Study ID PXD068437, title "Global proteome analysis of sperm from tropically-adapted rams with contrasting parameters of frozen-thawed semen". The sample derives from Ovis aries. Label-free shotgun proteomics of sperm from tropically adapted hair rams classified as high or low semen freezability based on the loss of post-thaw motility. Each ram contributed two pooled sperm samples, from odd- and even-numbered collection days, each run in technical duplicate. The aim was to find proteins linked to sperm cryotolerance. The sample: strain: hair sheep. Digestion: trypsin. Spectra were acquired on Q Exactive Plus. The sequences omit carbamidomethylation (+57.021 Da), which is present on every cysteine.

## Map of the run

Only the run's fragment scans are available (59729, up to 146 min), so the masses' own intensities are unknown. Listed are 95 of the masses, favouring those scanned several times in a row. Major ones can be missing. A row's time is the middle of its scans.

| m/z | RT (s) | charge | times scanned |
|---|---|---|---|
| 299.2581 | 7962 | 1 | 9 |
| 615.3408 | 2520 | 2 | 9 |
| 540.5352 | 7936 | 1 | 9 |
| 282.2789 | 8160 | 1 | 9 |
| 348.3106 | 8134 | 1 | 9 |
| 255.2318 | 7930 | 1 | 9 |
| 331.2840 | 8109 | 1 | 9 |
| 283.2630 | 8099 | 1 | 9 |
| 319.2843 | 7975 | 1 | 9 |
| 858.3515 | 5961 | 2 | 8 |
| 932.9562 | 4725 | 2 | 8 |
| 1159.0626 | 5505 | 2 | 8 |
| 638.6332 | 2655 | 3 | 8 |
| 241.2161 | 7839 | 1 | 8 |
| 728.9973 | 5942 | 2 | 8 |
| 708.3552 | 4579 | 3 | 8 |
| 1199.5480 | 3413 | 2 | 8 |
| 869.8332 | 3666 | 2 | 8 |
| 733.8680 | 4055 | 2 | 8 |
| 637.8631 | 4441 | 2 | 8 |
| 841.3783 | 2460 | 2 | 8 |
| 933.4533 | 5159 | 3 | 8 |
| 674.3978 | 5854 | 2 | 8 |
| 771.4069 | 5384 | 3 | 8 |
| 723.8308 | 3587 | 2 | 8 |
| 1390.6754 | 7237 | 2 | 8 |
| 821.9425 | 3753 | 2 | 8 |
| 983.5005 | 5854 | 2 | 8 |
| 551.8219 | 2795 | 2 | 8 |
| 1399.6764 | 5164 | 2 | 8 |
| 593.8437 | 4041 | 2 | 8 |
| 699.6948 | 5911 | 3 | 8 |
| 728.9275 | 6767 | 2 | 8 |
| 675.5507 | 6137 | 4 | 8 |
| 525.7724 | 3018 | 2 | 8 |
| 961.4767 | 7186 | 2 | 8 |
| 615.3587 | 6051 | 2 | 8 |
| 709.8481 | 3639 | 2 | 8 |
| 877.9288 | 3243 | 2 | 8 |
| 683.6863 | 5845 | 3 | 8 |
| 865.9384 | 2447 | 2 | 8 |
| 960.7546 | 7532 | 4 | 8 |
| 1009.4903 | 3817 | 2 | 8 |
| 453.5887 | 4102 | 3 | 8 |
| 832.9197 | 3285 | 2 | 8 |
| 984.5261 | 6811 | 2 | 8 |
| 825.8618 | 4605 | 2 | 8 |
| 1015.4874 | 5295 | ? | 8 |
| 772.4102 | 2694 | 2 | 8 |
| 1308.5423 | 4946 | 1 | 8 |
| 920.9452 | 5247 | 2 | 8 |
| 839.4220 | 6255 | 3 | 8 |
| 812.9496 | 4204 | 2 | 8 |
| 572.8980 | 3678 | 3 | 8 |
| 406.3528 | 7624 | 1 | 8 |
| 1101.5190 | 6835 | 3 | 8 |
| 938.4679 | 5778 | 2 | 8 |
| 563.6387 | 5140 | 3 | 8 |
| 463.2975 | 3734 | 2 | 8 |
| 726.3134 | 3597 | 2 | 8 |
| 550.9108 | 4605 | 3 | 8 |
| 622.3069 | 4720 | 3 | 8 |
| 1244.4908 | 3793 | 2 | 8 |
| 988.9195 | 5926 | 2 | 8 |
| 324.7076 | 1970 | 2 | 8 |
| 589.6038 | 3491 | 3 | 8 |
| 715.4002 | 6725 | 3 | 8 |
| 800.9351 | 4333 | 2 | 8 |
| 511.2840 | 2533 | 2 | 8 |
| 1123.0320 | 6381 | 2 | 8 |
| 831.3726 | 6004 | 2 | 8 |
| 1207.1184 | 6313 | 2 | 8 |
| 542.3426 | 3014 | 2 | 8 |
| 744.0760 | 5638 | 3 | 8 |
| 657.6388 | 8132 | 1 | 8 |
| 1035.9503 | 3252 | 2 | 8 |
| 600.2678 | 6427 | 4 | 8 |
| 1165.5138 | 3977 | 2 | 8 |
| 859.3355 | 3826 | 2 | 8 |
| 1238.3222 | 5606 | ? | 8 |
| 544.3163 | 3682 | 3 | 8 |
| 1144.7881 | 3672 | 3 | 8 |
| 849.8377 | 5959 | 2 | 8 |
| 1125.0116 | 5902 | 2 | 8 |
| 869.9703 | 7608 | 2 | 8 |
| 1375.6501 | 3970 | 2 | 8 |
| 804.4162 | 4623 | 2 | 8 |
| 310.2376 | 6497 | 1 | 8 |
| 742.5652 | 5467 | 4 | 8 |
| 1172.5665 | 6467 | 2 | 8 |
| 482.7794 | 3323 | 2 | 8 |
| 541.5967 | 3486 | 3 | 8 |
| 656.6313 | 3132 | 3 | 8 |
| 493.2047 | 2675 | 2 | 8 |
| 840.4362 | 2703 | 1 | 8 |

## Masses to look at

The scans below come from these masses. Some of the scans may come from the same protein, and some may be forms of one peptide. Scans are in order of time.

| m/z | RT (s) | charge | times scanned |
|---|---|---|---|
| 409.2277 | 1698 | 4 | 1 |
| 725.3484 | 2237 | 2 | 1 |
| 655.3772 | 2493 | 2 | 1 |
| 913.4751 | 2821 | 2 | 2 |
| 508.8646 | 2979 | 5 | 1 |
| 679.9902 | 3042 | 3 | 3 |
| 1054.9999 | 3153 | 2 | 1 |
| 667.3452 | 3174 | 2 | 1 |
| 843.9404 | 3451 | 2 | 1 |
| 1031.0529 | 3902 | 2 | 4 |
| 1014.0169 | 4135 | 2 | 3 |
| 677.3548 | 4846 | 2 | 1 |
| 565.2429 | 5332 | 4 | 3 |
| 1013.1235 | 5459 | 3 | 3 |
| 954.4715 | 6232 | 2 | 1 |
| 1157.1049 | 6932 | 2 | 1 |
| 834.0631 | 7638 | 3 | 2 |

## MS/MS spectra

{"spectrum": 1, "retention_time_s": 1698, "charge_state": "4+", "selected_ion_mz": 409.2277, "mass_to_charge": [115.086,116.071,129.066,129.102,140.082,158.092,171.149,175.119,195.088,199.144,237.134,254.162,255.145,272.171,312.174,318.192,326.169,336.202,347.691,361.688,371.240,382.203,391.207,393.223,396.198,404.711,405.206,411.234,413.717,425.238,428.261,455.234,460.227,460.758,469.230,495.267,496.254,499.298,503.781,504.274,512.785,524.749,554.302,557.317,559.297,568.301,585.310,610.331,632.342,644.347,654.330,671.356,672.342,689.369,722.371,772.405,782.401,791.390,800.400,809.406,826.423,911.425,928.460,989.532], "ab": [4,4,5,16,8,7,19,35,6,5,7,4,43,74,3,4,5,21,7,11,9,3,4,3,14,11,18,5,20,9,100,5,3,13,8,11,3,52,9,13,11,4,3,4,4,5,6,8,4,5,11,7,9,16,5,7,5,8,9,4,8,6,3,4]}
Leading candidate: unknown

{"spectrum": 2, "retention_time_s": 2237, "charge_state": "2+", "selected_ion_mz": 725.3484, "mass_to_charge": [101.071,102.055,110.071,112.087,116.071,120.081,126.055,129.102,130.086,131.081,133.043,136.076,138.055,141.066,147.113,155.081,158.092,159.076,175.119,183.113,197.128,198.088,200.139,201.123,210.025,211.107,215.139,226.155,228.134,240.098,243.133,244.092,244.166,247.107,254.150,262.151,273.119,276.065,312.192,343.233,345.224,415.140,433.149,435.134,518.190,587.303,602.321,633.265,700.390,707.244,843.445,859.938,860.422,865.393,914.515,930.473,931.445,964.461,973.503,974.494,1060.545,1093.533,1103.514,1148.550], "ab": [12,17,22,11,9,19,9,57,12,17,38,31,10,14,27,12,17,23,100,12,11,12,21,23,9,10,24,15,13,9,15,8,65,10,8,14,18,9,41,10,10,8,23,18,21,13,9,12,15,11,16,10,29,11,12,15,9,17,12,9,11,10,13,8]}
Leading candidate: GTGSSSLCLEDVPK (0.99)
Ion assignments: 102.055 -> immonium E, 129.102 -> y(1)-H2O, 130.086 -> y(1)-NH3, 131.081 -> a(2), 133.043 -> immonium C(cam), 141.066 -> b(2)-H2O, 147.113 -> y(1), 159.076 -> b(2), 198.088 -> b(3)-H2O, 226.155 -> y(2)-H2O, 244.166 -> y(2), 343.233 -> y(3), 518.190 -> int CLED, 587.303 -> y(5), 700.390 -> y(6), 860.422 -> y(7), 973.503 -> y(8), 1060.545 -> y(9)

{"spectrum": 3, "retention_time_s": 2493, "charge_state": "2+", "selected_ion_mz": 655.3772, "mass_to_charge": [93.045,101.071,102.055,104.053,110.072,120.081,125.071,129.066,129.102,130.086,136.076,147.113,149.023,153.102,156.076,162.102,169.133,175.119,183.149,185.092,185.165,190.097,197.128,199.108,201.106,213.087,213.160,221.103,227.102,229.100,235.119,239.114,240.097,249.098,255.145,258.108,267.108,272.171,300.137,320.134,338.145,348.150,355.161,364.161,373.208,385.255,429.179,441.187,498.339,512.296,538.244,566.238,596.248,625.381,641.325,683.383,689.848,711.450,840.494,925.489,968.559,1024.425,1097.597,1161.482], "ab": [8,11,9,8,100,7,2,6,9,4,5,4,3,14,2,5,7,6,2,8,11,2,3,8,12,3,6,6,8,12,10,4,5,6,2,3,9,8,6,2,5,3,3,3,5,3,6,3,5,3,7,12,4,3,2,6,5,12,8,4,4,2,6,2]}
Leading candidate: VLEQEGGVLLPR (0.99)
Ion assignments: 101.071 -> immonium Q, 102.055 -> immonium E, 175.119 -> y(1), 185.165 -> a(2), 213.160 -> b(2), 255.145 -> y(2)-NH3, 272.171 -> y(2), 385.255 -> y(3), 498.339 -> y(4), 711.450 -> y(7), 840.494 -> y(8), 968.559 -> y(9), 1097.597 -> y(10)

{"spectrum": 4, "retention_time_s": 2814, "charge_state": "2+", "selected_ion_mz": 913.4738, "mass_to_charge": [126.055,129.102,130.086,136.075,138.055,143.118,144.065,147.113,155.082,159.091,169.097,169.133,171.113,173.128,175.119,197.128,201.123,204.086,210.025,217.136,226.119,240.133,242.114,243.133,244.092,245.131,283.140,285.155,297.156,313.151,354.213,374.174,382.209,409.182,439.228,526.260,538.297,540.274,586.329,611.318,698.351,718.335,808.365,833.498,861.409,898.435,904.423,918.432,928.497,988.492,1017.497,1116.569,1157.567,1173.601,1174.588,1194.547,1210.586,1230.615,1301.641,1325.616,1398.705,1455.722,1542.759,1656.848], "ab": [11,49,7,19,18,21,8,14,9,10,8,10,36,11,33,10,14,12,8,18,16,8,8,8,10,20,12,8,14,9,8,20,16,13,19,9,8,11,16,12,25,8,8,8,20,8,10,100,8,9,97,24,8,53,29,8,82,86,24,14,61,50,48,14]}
Leading candidate: AVLSGPAGGVVGYSATTYR (0.99)
Ion assignments: 136.075 -> immonium Y, 143.118 -> a(2), 155.082 -> int GP, 169.097 -> int PA, 171.113 -> b(2), 173.128 -> int LS-CO, 175.119 -> y(1), 201.123 -> int LS, 226.119 -> int GPA, 242.114 -> int SGP, 283.140 -> int GPAG, 285.155 -> int AGGV, 313.151 -> int SGPA, 382.209 -> int PAGGV, 439.228 -> y(3), 540.274 -> y(4), 611.318 -> y(5), 698.351 -> y(6), 861.409 -> y(7), 918.432 -> y(8), 1017.497 -> y(9), 1116.569 -> y(10), 1173.601 -> y(11), 1230.615 -> y(12), 1301.641 -> y(13), 1398.705 -> y(14), 1455.722 -> y(15), 1542.759 -> y(16)

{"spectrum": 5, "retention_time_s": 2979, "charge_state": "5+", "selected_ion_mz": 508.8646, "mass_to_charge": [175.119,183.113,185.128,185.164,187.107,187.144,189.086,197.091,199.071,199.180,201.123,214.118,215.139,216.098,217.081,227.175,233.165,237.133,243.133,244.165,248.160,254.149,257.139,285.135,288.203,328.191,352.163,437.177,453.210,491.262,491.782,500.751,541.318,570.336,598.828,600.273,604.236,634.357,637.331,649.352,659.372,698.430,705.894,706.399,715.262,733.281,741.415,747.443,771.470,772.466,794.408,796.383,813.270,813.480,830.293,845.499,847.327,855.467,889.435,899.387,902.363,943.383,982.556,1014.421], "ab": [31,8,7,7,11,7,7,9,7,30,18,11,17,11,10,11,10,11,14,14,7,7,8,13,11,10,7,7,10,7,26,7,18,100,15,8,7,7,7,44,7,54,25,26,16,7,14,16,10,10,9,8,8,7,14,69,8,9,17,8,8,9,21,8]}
Leading candidate: VNESTHYDLALTDVHFKPGQIR (0.99)
Ion assignments: 175.119 -> y(1), 185.128 -> int LA, 187.144 -> int LT-CO, 189.086 -> int ST, 197.091 -> b(2)-NH3, 199.071 -> int ES-H2O, 214.118 -> b(2), 215.139 -> int LT, 217.081 -> int ES, 237.133 -> int VH, 257.139 -> int HF-CO, 285.135 -> int HF, 288.203 -> y(2), 328.191 -> y(8)+++, 352.163 -> int DVH, 453.210 -> int TDVH, 491.782 -> y(8)++, 541.318 -> y(9)++, 570.336 -> y(5), 598.828 -> y(10)++, 649.352 -> y(11)++, 698.430 -> y(6), 705.894 -> y(12)++, 706.399 -> y(12)++ iso1, 741.415 -> y(13)++, 845.499 -> y(7), 855.467 -> y(15)++, 982.556 -> y(8)

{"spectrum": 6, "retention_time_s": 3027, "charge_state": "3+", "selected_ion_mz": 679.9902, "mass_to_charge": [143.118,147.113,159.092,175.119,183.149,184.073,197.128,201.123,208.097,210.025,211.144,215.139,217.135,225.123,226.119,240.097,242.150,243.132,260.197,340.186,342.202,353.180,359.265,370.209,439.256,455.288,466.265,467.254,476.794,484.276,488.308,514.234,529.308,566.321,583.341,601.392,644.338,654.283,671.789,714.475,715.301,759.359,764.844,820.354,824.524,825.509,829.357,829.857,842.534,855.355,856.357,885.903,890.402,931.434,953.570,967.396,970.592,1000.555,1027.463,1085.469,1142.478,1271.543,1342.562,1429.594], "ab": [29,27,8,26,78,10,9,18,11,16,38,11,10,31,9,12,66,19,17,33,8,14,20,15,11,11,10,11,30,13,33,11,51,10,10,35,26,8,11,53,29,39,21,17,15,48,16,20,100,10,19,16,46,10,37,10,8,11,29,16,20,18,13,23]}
Leading candidate: GLPLEVSAEDHMDDGSPIR (0.99)
Ion assignments: 143.118 -> a(2), 175.119 -> y(1), 340.186 -> int PLE, 342.202 -> int LEV, 439.256 -> int PLEV, 514.234 -> y(9)++, 529.308 -> y(5), 644.338 -> y(6), 671.789 -> y(12)++, 715.301 -> y(13)++, 759.359 -> y(7), 764.844 -> y(14)++, 820.354 -> y(15)-H2O++, 829.357 -> y(15)++, 829.857 -> y(15)++ iso1, 885.903 -> y(16)++, 890.402 -> y(8), 1027.463 -> y(9), 1142.478 -> y(10), 1271.543 -> y(11), 1342.562 -> y(12), 1429.594 -> y(13)

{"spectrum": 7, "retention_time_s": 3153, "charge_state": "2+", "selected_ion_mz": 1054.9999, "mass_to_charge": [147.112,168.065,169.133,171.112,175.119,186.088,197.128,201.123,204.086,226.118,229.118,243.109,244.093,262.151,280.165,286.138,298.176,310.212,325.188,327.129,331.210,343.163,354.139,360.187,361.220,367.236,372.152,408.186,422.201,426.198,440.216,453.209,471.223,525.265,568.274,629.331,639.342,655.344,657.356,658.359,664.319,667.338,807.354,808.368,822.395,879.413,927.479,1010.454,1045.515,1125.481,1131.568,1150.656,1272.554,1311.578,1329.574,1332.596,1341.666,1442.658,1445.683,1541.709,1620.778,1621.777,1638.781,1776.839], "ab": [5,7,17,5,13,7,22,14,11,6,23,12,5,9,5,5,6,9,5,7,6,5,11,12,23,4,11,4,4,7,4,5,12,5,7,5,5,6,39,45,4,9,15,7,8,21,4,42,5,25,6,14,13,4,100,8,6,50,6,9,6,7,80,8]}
Leading candidate: VEGGQPVIGFDMGGTSTDVSR (0.99)
Ion assignments: 169.133 -> int PV-CO, 171.112 -> int IG, 175.119 -> y(1), 186.088 -> int GQ, 197.128 -> int PV, 201.123 -> a(2), 226.118 -> int QP, 229.118 -> b(2), 243.109 -> int GGQ, 244.093 -> int EGG, 262.151 -> y(2), 286.138 -> b(3), 310.212 -> int PVI, 325.188 -> int QPV, 343.163 -> b(4), 361.220 -> y(3), 367.236 -> int PVIG, 372.152 -> int EGGQ, 453.209 -> b(5)-H2O, 471.223 -> b(5), 568.274 -> b(6), 629.331 -> int PVIGFD, 639.342 -> a(7), 664.319 -> y(6), 667.338 -> b(7), 822.395 -> y(8), 879.413 -> y(9), 1010.454 -> y(10), 1125.481 -> y(11), 1272.554 -> y(12), 1311.578 -> y(13)-H2O, 1329.574 -> y(13), 1442.658 -> y(14), 1445.683 -> b(15), 1541.709 -> y(15), 1620.778 -> y(16)-H2O, 1621.777 -> y(16)-NH3, 1638.781 -> y(16)

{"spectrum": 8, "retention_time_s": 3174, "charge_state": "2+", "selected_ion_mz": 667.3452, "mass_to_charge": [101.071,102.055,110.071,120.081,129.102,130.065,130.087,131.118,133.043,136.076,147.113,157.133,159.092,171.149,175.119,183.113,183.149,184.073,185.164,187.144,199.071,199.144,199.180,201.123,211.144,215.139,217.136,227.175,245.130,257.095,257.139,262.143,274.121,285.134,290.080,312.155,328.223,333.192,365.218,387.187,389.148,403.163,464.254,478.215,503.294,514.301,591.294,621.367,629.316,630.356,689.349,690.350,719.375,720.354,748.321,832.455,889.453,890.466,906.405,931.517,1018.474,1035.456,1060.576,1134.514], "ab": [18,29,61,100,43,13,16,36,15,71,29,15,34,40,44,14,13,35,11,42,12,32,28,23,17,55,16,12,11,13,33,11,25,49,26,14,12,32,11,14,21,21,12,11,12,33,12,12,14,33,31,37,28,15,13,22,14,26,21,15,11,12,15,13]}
Leading candidate: ICEVISEAVWK (0.99)
Ion assignments: 102.055 -> immonium E, 129.102 -> y(1)-H2O, 130.087 -> y(1)-NH3, 133.043 -> immonium C(cam), 147.113 -> y(1), 159.092 -> immonium W, 274.121 -> b(2), 333.192 -> y(2), 403.163 -> b(3), 503.294 -> y(4), 719.375 -> y(6), 832.455 -> y(7), 931.517 -> y(8), 1060.576 -> y(9)

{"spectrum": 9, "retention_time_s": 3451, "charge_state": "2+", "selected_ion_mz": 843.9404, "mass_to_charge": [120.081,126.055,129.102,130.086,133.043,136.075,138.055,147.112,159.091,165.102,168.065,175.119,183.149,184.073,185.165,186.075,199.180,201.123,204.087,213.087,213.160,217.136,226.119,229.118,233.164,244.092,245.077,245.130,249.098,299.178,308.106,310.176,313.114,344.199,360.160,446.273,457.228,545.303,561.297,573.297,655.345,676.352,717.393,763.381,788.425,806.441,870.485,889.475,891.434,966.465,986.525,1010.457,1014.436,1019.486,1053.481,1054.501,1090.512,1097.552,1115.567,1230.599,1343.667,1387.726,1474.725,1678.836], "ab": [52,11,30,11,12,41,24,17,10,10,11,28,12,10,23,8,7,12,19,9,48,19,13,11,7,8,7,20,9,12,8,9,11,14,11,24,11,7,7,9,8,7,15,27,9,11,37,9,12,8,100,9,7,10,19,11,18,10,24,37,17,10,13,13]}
Leading candidate: VLMLDEPTAGVDAISR (0.99)
Ion assignments: 175.119 -> y(1), 185.165 -> a(2), 213.160 -> b(2), 344.199 -> b(3), 360.160 -> int MLD, 446.273 -> y(4), 561.297 -> y(5), 717.393 -> y(7), 788.425 -> y(8), 889.475 -> y(9), 986.525 -> y(10), 1097.552 -> y(11)-H2O, 1115.567 -> y(11), 1230.599 -> y(12), 1343.667 -> y(13), 1474.725 -> y(14)

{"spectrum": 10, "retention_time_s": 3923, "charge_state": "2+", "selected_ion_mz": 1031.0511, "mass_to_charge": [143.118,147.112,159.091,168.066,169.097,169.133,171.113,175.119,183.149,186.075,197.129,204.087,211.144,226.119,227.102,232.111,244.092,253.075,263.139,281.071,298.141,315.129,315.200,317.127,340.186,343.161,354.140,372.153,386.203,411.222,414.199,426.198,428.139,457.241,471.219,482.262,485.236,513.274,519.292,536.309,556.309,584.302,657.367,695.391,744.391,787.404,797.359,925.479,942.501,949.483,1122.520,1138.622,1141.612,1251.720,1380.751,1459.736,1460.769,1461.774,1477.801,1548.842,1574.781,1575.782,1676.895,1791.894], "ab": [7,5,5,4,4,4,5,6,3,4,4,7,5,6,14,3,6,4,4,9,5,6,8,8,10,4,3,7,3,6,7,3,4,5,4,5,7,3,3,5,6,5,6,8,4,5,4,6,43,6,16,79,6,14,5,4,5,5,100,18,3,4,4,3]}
Leading candidate: unassigned

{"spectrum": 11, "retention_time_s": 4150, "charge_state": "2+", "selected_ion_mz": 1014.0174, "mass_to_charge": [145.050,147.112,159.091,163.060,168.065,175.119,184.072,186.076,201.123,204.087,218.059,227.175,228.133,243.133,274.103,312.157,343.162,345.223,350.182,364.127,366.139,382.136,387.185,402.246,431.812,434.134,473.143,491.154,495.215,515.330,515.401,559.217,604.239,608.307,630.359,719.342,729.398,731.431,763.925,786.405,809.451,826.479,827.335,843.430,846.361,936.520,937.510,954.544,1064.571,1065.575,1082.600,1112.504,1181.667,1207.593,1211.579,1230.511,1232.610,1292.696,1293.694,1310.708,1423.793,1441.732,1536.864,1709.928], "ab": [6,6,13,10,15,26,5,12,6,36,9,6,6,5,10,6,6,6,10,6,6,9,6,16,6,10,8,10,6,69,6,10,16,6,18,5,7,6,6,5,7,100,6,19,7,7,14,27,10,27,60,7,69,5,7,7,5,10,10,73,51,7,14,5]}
Leading candidate: GCTGDLLEVQQPVDLGGLR (0.99)
Ion assignments: 175.119 -> y(1), 218.059 -> b(2), 227.175 -> int LL, 228.133 -> int VQ, 243.133 -> int LE, 274.103 -> int TGD, 312.157 -> int PVD, 343.162 -> int DLGG, 345.223 -> y(3), 387.185 -> int TGDL, 402.246 -> y(4), 434.134 -> int CTGD, 473.143 -> b(5)-H2O, 491.154 -> b(5), 515.330 -> y(5), 604.239 -> b(6), 630.359 -> y(6), 809.451 -> y(8)-NH3, 826.479 -> y(8), 846.361 -> b(8), 936.520 -> y(9)-H2O, 937.510 -> y(9)-NH3, 954.544 -> y(9), 1064.571 -> y(10)-H2O, 1065.575 -> y(10)-NH3, 1082.600 -> y(10), 1181.667 -> y(11), 1292.696 -> y(12)-H2O, 1293.694 -> y(12)-NH3, 1310.708 -> y(12), 1423.793 -> y(13), 1536.864 -> y(14)

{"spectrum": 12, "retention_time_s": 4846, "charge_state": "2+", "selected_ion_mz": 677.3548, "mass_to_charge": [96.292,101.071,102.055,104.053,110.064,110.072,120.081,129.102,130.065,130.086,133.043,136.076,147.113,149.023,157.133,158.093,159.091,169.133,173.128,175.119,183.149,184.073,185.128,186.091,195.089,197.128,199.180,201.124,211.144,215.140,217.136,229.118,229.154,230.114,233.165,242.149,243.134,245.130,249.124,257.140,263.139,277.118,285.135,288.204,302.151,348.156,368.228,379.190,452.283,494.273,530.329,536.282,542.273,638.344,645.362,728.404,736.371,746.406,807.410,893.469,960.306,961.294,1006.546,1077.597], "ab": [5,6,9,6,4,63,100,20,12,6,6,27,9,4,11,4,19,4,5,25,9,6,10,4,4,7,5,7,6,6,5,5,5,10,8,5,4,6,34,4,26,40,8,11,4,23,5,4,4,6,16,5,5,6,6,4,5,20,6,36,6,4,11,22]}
Leading candidate: FEALFTDLELR (0.99)
Ion assignments: 102.055 -> immonium E, 120.081 -> immonium F, 157.133 -> int AL-CO, 158.093 -> y(1)-NH3, 175.119 -> y(1), 185.128 -> int AL, 201.124 -> int DL-CO, 215.140 -> int LE-CO, 229.118 -> int DL, 243.134 -> int LE, 249.124 -> a(2), 277.118 -> b(2), 288.204 -> y(2), 348.156 -> b(3), 530.329 -> y(4), 645.362 -> y(5), 728.404 -> y(6)-H2O, 746.406 -> y(6), 893.469 -> y(7), 1006.546 -> y(8), 1077.597 -> y(9)

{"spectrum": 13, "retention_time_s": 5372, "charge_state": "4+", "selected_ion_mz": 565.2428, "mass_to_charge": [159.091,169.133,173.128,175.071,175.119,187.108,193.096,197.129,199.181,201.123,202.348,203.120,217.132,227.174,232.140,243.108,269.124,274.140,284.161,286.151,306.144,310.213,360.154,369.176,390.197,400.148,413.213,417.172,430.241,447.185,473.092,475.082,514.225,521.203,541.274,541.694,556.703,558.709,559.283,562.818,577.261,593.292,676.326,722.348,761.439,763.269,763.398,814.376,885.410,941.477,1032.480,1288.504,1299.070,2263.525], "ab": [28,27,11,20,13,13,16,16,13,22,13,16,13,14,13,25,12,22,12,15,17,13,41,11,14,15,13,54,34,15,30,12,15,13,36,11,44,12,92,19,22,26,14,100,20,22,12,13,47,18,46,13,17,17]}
Leading candidate: not identified

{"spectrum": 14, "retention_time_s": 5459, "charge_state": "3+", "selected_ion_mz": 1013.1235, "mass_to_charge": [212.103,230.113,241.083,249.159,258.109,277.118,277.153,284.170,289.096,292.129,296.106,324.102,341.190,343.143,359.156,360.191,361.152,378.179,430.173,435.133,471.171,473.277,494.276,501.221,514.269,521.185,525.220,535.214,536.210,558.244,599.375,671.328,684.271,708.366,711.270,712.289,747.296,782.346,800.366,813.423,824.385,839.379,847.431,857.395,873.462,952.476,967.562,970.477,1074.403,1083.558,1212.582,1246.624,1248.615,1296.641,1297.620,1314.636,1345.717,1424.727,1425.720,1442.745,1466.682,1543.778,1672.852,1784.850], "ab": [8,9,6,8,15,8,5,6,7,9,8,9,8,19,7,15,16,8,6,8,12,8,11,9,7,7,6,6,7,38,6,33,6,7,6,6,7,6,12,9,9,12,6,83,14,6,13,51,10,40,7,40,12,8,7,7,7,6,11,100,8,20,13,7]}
Leading candidate: MTQCYFEGGYQETPVYLLGELGCGHK (0.99)
Ion assignments: 212.103 -> int TQ-H2O, 230.113 -> int TQ, 249.159 -> int YL-CO, 258.109 -> int QE, 277.118 -> int FE, 277.153 -> int YL, 284.170 -> y(2), 289.096 -> int QC, 292.129 -> int YQ, 296.106 -> int CY-CO, 324.102 -> int CY, 341.190 -> y(3), 343.143 -> b(3)-H2O, 359.156 -> int QET, 360.191 -> int PVY, 361.152 -> b(3), 471.171 -> int CYF, 473.277 -> int PVYL, 501.221 -> y(4), 521.185 -> b(4), 558.244 -> y(5), 671.328 -> y(6), 782.346 -> y(7)-H2O, 800.366 -> y(7), 839.379 -> y(8)-H2O, 857.395 -> y(8), 952.476 -> y(9)-H2O, 970.477 -> y(9), 1074.403 -> b(9), 1083.558 -> y(10), 1246.624 -> y(11), 1345.717 -> y(12), 1424.727 -> y(13)-H2O, 1425.720 -> y(13)-NH3, 1442.745 -> y(13), 1543.778 -> y(14), 1672.852 -> y(15)

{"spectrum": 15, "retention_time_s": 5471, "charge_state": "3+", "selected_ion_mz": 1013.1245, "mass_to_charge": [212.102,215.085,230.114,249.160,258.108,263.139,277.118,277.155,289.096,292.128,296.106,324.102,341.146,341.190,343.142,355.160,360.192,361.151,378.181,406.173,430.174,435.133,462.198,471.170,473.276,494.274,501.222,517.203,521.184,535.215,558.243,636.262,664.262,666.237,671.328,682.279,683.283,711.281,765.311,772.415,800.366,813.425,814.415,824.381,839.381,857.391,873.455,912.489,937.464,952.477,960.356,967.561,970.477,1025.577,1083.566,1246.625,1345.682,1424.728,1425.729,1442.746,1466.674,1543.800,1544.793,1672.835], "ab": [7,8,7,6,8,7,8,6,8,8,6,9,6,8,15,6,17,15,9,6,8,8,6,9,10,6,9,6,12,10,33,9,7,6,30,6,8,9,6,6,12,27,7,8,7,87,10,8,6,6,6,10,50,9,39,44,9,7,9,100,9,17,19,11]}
The same precursor as scan 14 and at about the same time. Recurring here: that scan's y(7), y(8), y(9), y(10), y(11), y(13), y(14) and y(15).
Leading candidate: MTQCYFEGGYQETPVYLLGELGCGHK (0.99)
Ion assignments: 212.102 -> int TQ-H2O, 215.085 -> b(2)-H2O, 230.114 -> int TQ, 249.160 -> int YL-CO, 258.108 -> int QE, 263.139 -> int VY, 277.118 -> int FE, 277.155 -> int YL, 289.096 -> int QC, 292.128 -> int YQ, 296.106 -> int CY-CO, 324.102 -> int CY, 341.190 -> y(3), 343.142 -> b(3)-H2O, 360.192 -> int PVY, 361.151 -> b(3), 406.173 -> int GGYQ, 471.170 -> int CYF, 473.276 -> int PVYL, 501.222 -> y(4), 521.184 -> b(4), 558.243 -> y(5), 666.237 -> b(5)-H2O, 671.328 -> y(6), 800.366 -> y(7), 839.381 -> y(8)-H2O, 857.391 -> y(8), 952.477 -> y(9)-H2O, 960.356 -> b(7), 970.477 -> y(9), 1083.566 -> y(10), 1246.625 -> y(11), 1345.682 -> y(12), 1424.728 -> y(13)-H2O, 1425.729 -> y(13)-NH3, 1442.746 -> y(13), 1543.800 -> y(14), 1544.793 -> y(14) iso1, 1672.835 -> y(15)

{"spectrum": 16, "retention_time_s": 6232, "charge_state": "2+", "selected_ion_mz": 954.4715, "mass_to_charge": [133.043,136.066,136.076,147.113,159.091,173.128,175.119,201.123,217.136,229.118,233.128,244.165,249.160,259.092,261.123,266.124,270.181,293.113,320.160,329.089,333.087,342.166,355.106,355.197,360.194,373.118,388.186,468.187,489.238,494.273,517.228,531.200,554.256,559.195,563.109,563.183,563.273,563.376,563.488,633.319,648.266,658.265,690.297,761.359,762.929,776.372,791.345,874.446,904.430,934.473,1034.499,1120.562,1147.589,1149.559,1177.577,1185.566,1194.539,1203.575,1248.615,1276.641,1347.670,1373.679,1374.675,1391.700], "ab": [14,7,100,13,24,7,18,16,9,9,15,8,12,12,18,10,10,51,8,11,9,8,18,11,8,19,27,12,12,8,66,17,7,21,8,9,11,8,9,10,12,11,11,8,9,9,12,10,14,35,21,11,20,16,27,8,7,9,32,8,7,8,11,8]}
Leading candidate: [Gln->pyro-Glu]-QLYEMILTYNFHQPK (0.99)
Ion assignments: 136.076 -> immonium Y, 147.113 -> y(1), 244.165 -> y(2), 355.197 -> y(3)-NH3, 360.194 -> a(3), 388.186 -> b(3), 517.228 -> b(4), 648.266 -> b(5), 761.359 -> b(6), 874.446 -> b(7), 1034.499 -> y(8), 1147.589 -> y(9), 1373.679 -> y(11)-H2O, 1374.675 -> y(11)-NH3, 1391.700 -> y(11)

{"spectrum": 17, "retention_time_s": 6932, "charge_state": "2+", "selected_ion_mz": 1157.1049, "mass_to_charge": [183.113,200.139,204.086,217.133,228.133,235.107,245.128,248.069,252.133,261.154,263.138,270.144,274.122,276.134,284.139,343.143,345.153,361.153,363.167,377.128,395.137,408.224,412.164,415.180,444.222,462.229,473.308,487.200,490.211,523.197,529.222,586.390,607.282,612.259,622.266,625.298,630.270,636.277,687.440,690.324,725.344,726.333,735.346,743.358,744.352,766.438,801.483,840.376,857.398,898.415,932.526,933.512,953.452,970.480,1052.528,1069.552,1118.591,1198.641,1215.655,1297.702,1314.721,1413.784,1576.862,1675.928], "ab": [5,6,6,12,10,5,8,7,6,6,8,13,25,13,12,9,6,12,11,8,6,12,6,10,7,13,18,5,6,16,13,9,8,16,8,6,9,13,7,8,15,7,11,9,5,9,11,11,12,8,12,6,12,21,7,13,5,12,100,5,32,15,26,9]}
Leading candidate: none found
Part of the spectrum fits: LCSFQVYVVPWMNTINLVK (2+), giving 274.122 -> b(2), 361.153 -> b(3), 473.308 -> y(4), 586.390 -> y(5), 636.277 -> b(5), 687.440 -> y(6), 735.346 -> b(6), 801.483 -> y(7), 898.415 -> b(7), 932.526 -> y(8), 1215.655 -> y(10), 1314.721 -> y(11), 1413.784 -> y(12), 1576.862 -> y(13), 1675.928 -> y(14)

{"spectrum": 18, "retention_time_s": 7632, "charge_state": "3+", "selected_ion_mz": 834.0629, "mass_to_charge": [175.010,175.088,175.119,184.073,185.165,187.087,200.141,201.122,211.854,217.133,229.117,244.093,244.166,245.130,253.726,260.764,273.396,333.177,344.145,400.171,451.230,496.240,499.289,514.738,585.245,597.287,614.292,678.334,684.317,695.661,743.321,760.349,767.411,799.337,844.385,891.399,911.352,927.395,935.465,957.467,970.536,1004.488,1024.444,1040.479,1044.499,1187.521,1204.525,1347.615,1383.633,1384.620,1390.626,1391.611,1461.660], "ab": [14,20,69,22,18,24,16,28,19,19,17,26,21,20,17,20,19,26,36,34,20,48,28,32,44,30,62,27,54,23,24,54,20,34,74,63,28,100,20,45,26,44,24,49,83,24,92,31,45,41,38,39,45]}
Leading candidate: HISSCVDQILDDLLMYTYADK (0.99)
Ion assignments: 333.177 -> y(3), 344.145 -> int LDD, 400.171 -> b(7)++, 496.240 -> y(4), 585.245 -> b(5), 597.287 -> y(5), 684.317 -> b(6), 743.321 -> y(6)-NH3, 760.349 -> y(6), 799.337 -> b(7), 891.399 -> y(7), 927.395 -> b(8), 1004.488 -> y(8), 1040.479 -> b(9), 1347.615 -> y(11), 1383.633 -> b(12)

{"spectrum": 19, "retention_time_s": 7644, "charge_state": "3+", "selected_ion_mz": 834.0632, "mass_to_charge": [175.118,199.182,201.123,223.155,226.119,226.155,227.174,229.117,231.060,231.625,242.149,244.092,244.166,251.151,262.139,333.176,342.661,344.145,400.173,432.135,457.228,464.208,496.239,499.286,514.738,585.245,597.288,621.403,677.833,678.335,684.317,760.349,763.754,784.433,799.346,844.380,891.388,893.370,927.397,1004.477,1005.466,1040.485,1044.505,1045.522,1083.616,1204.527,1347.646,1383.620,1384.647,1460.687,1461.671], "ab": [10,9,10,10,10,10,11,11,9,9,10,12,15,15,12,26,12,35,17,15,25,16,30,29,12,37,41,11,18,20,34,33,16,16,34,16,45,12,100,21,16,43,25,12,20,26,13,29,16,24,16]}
The same precursor as scan 18 and at about the same time. Recurring here: that scan's b(9), b(12), y(3), y(4), y(5), y(6), y(7) and y(8).
Leading candidate: HISSCVDQILDDLLMYTYADK (0.99)
Ion assignments: 199.182 -> int IL-CO, 201.123 -> int IS, 223.155 -> a(2), 227.174 -> int IL, 229.117 -> int LD, 231.060 -> int DD, 242.149 -> int QI, 244.092 -> int DQ, 251.151 -> b(2), 262.139 -> y(2), 333.176 -> y(3), 342.661 -> b(6)++, 344.145 -> int LDD, 400.173 -> b(7)++, 457.228 -> int ILDD, 464.208 -> b(8)++, 496.239 -> y(4), 585.245 -> b(5), 597.288 -> y(5), 684.317 -> b(6), 760.349 -> y(6), 799.346 -> b(7), 891.388 -> y(7), 927.397 -> b(8), 1004.477 -> y(8), 1040.485 -> b(9), 1383.620 -> b(12), 1460.687 -> y(12)

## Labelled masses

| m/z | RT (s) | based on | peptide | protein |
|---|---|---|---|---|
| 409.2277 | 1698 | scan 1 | no label | - |
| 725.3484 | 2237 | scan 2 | GTGSSSLCLEDVPK | OPLAH |
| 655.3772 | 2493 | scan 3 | VLEQEGGVLLPR | OPLAH |
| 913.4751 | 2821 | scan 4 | AVLSGPAGGVVGYSATTYR | OPLAH |
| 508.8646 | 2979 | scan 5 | VNESTHYDLALTDVHFKPGQIR | TPP2 |
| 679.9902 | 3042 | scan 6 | GLPLEVSAEDHMDDGSPIR | OPLAH |
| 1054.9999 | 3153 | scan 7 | VEGGQPVIGFDMGGTSTDVSR | OPLAH |
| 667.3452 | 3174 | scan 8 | ICEVISEAVWK | TPP2 |
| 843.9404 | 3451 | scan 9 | VLMLDEPTAGVDAISR | Cyclin-F (A0A836CQA1) |
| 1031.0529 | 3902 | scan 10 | no label | - |
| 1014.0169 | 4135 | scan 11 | GCTGDLLEVQQPVDLGGLR | OPLAH |
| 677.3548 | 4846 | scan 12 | FEALFTDLELR | Cyclin-F (A0A836CQA1) |
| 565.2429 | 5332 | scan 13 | no label | - |
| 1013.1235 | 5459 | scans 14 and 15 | MTQCYFEGGYQETPVYLLGELGCGHK | OPLAH |
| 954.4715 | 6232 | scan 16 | [Gln->pyro-Glu]-QLYEMILTYNFHQPK | TPP2 |
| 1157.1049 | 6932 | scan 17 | no label | - |
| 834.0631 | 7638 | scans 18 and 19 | HISSCVDQILDDLLMYTYADK | Cyclin-F (A0A836CQA1) |

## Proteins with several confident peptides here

- Scans 2, 3, 4, 6, 7, 11, 14 and 15: 7 peptides of 5-oxoprolinase, ATP-hydrolysing (OPLAH, A0AC11DL38). These scans cover residues 150-161, 251-269, 381-420, 734-747, 758-783 and 1075-1093 of its 1384 residues.
- Scans 5, 8 and 16: 3 peptides of Tripeptidyl peptidase 2 (TPP2, A0AC11CJ91). These scans cover residues 360-370, 658-679 and 837-851 of its 1268 residues.
- Scans 9, 12, 18 and 19: 3 peptides of Cyclin-F (JEQ12_012241, A0A836CQA1). These scans cover residues 711-726, 832-842 and 1509-1529 of its 2966 residues.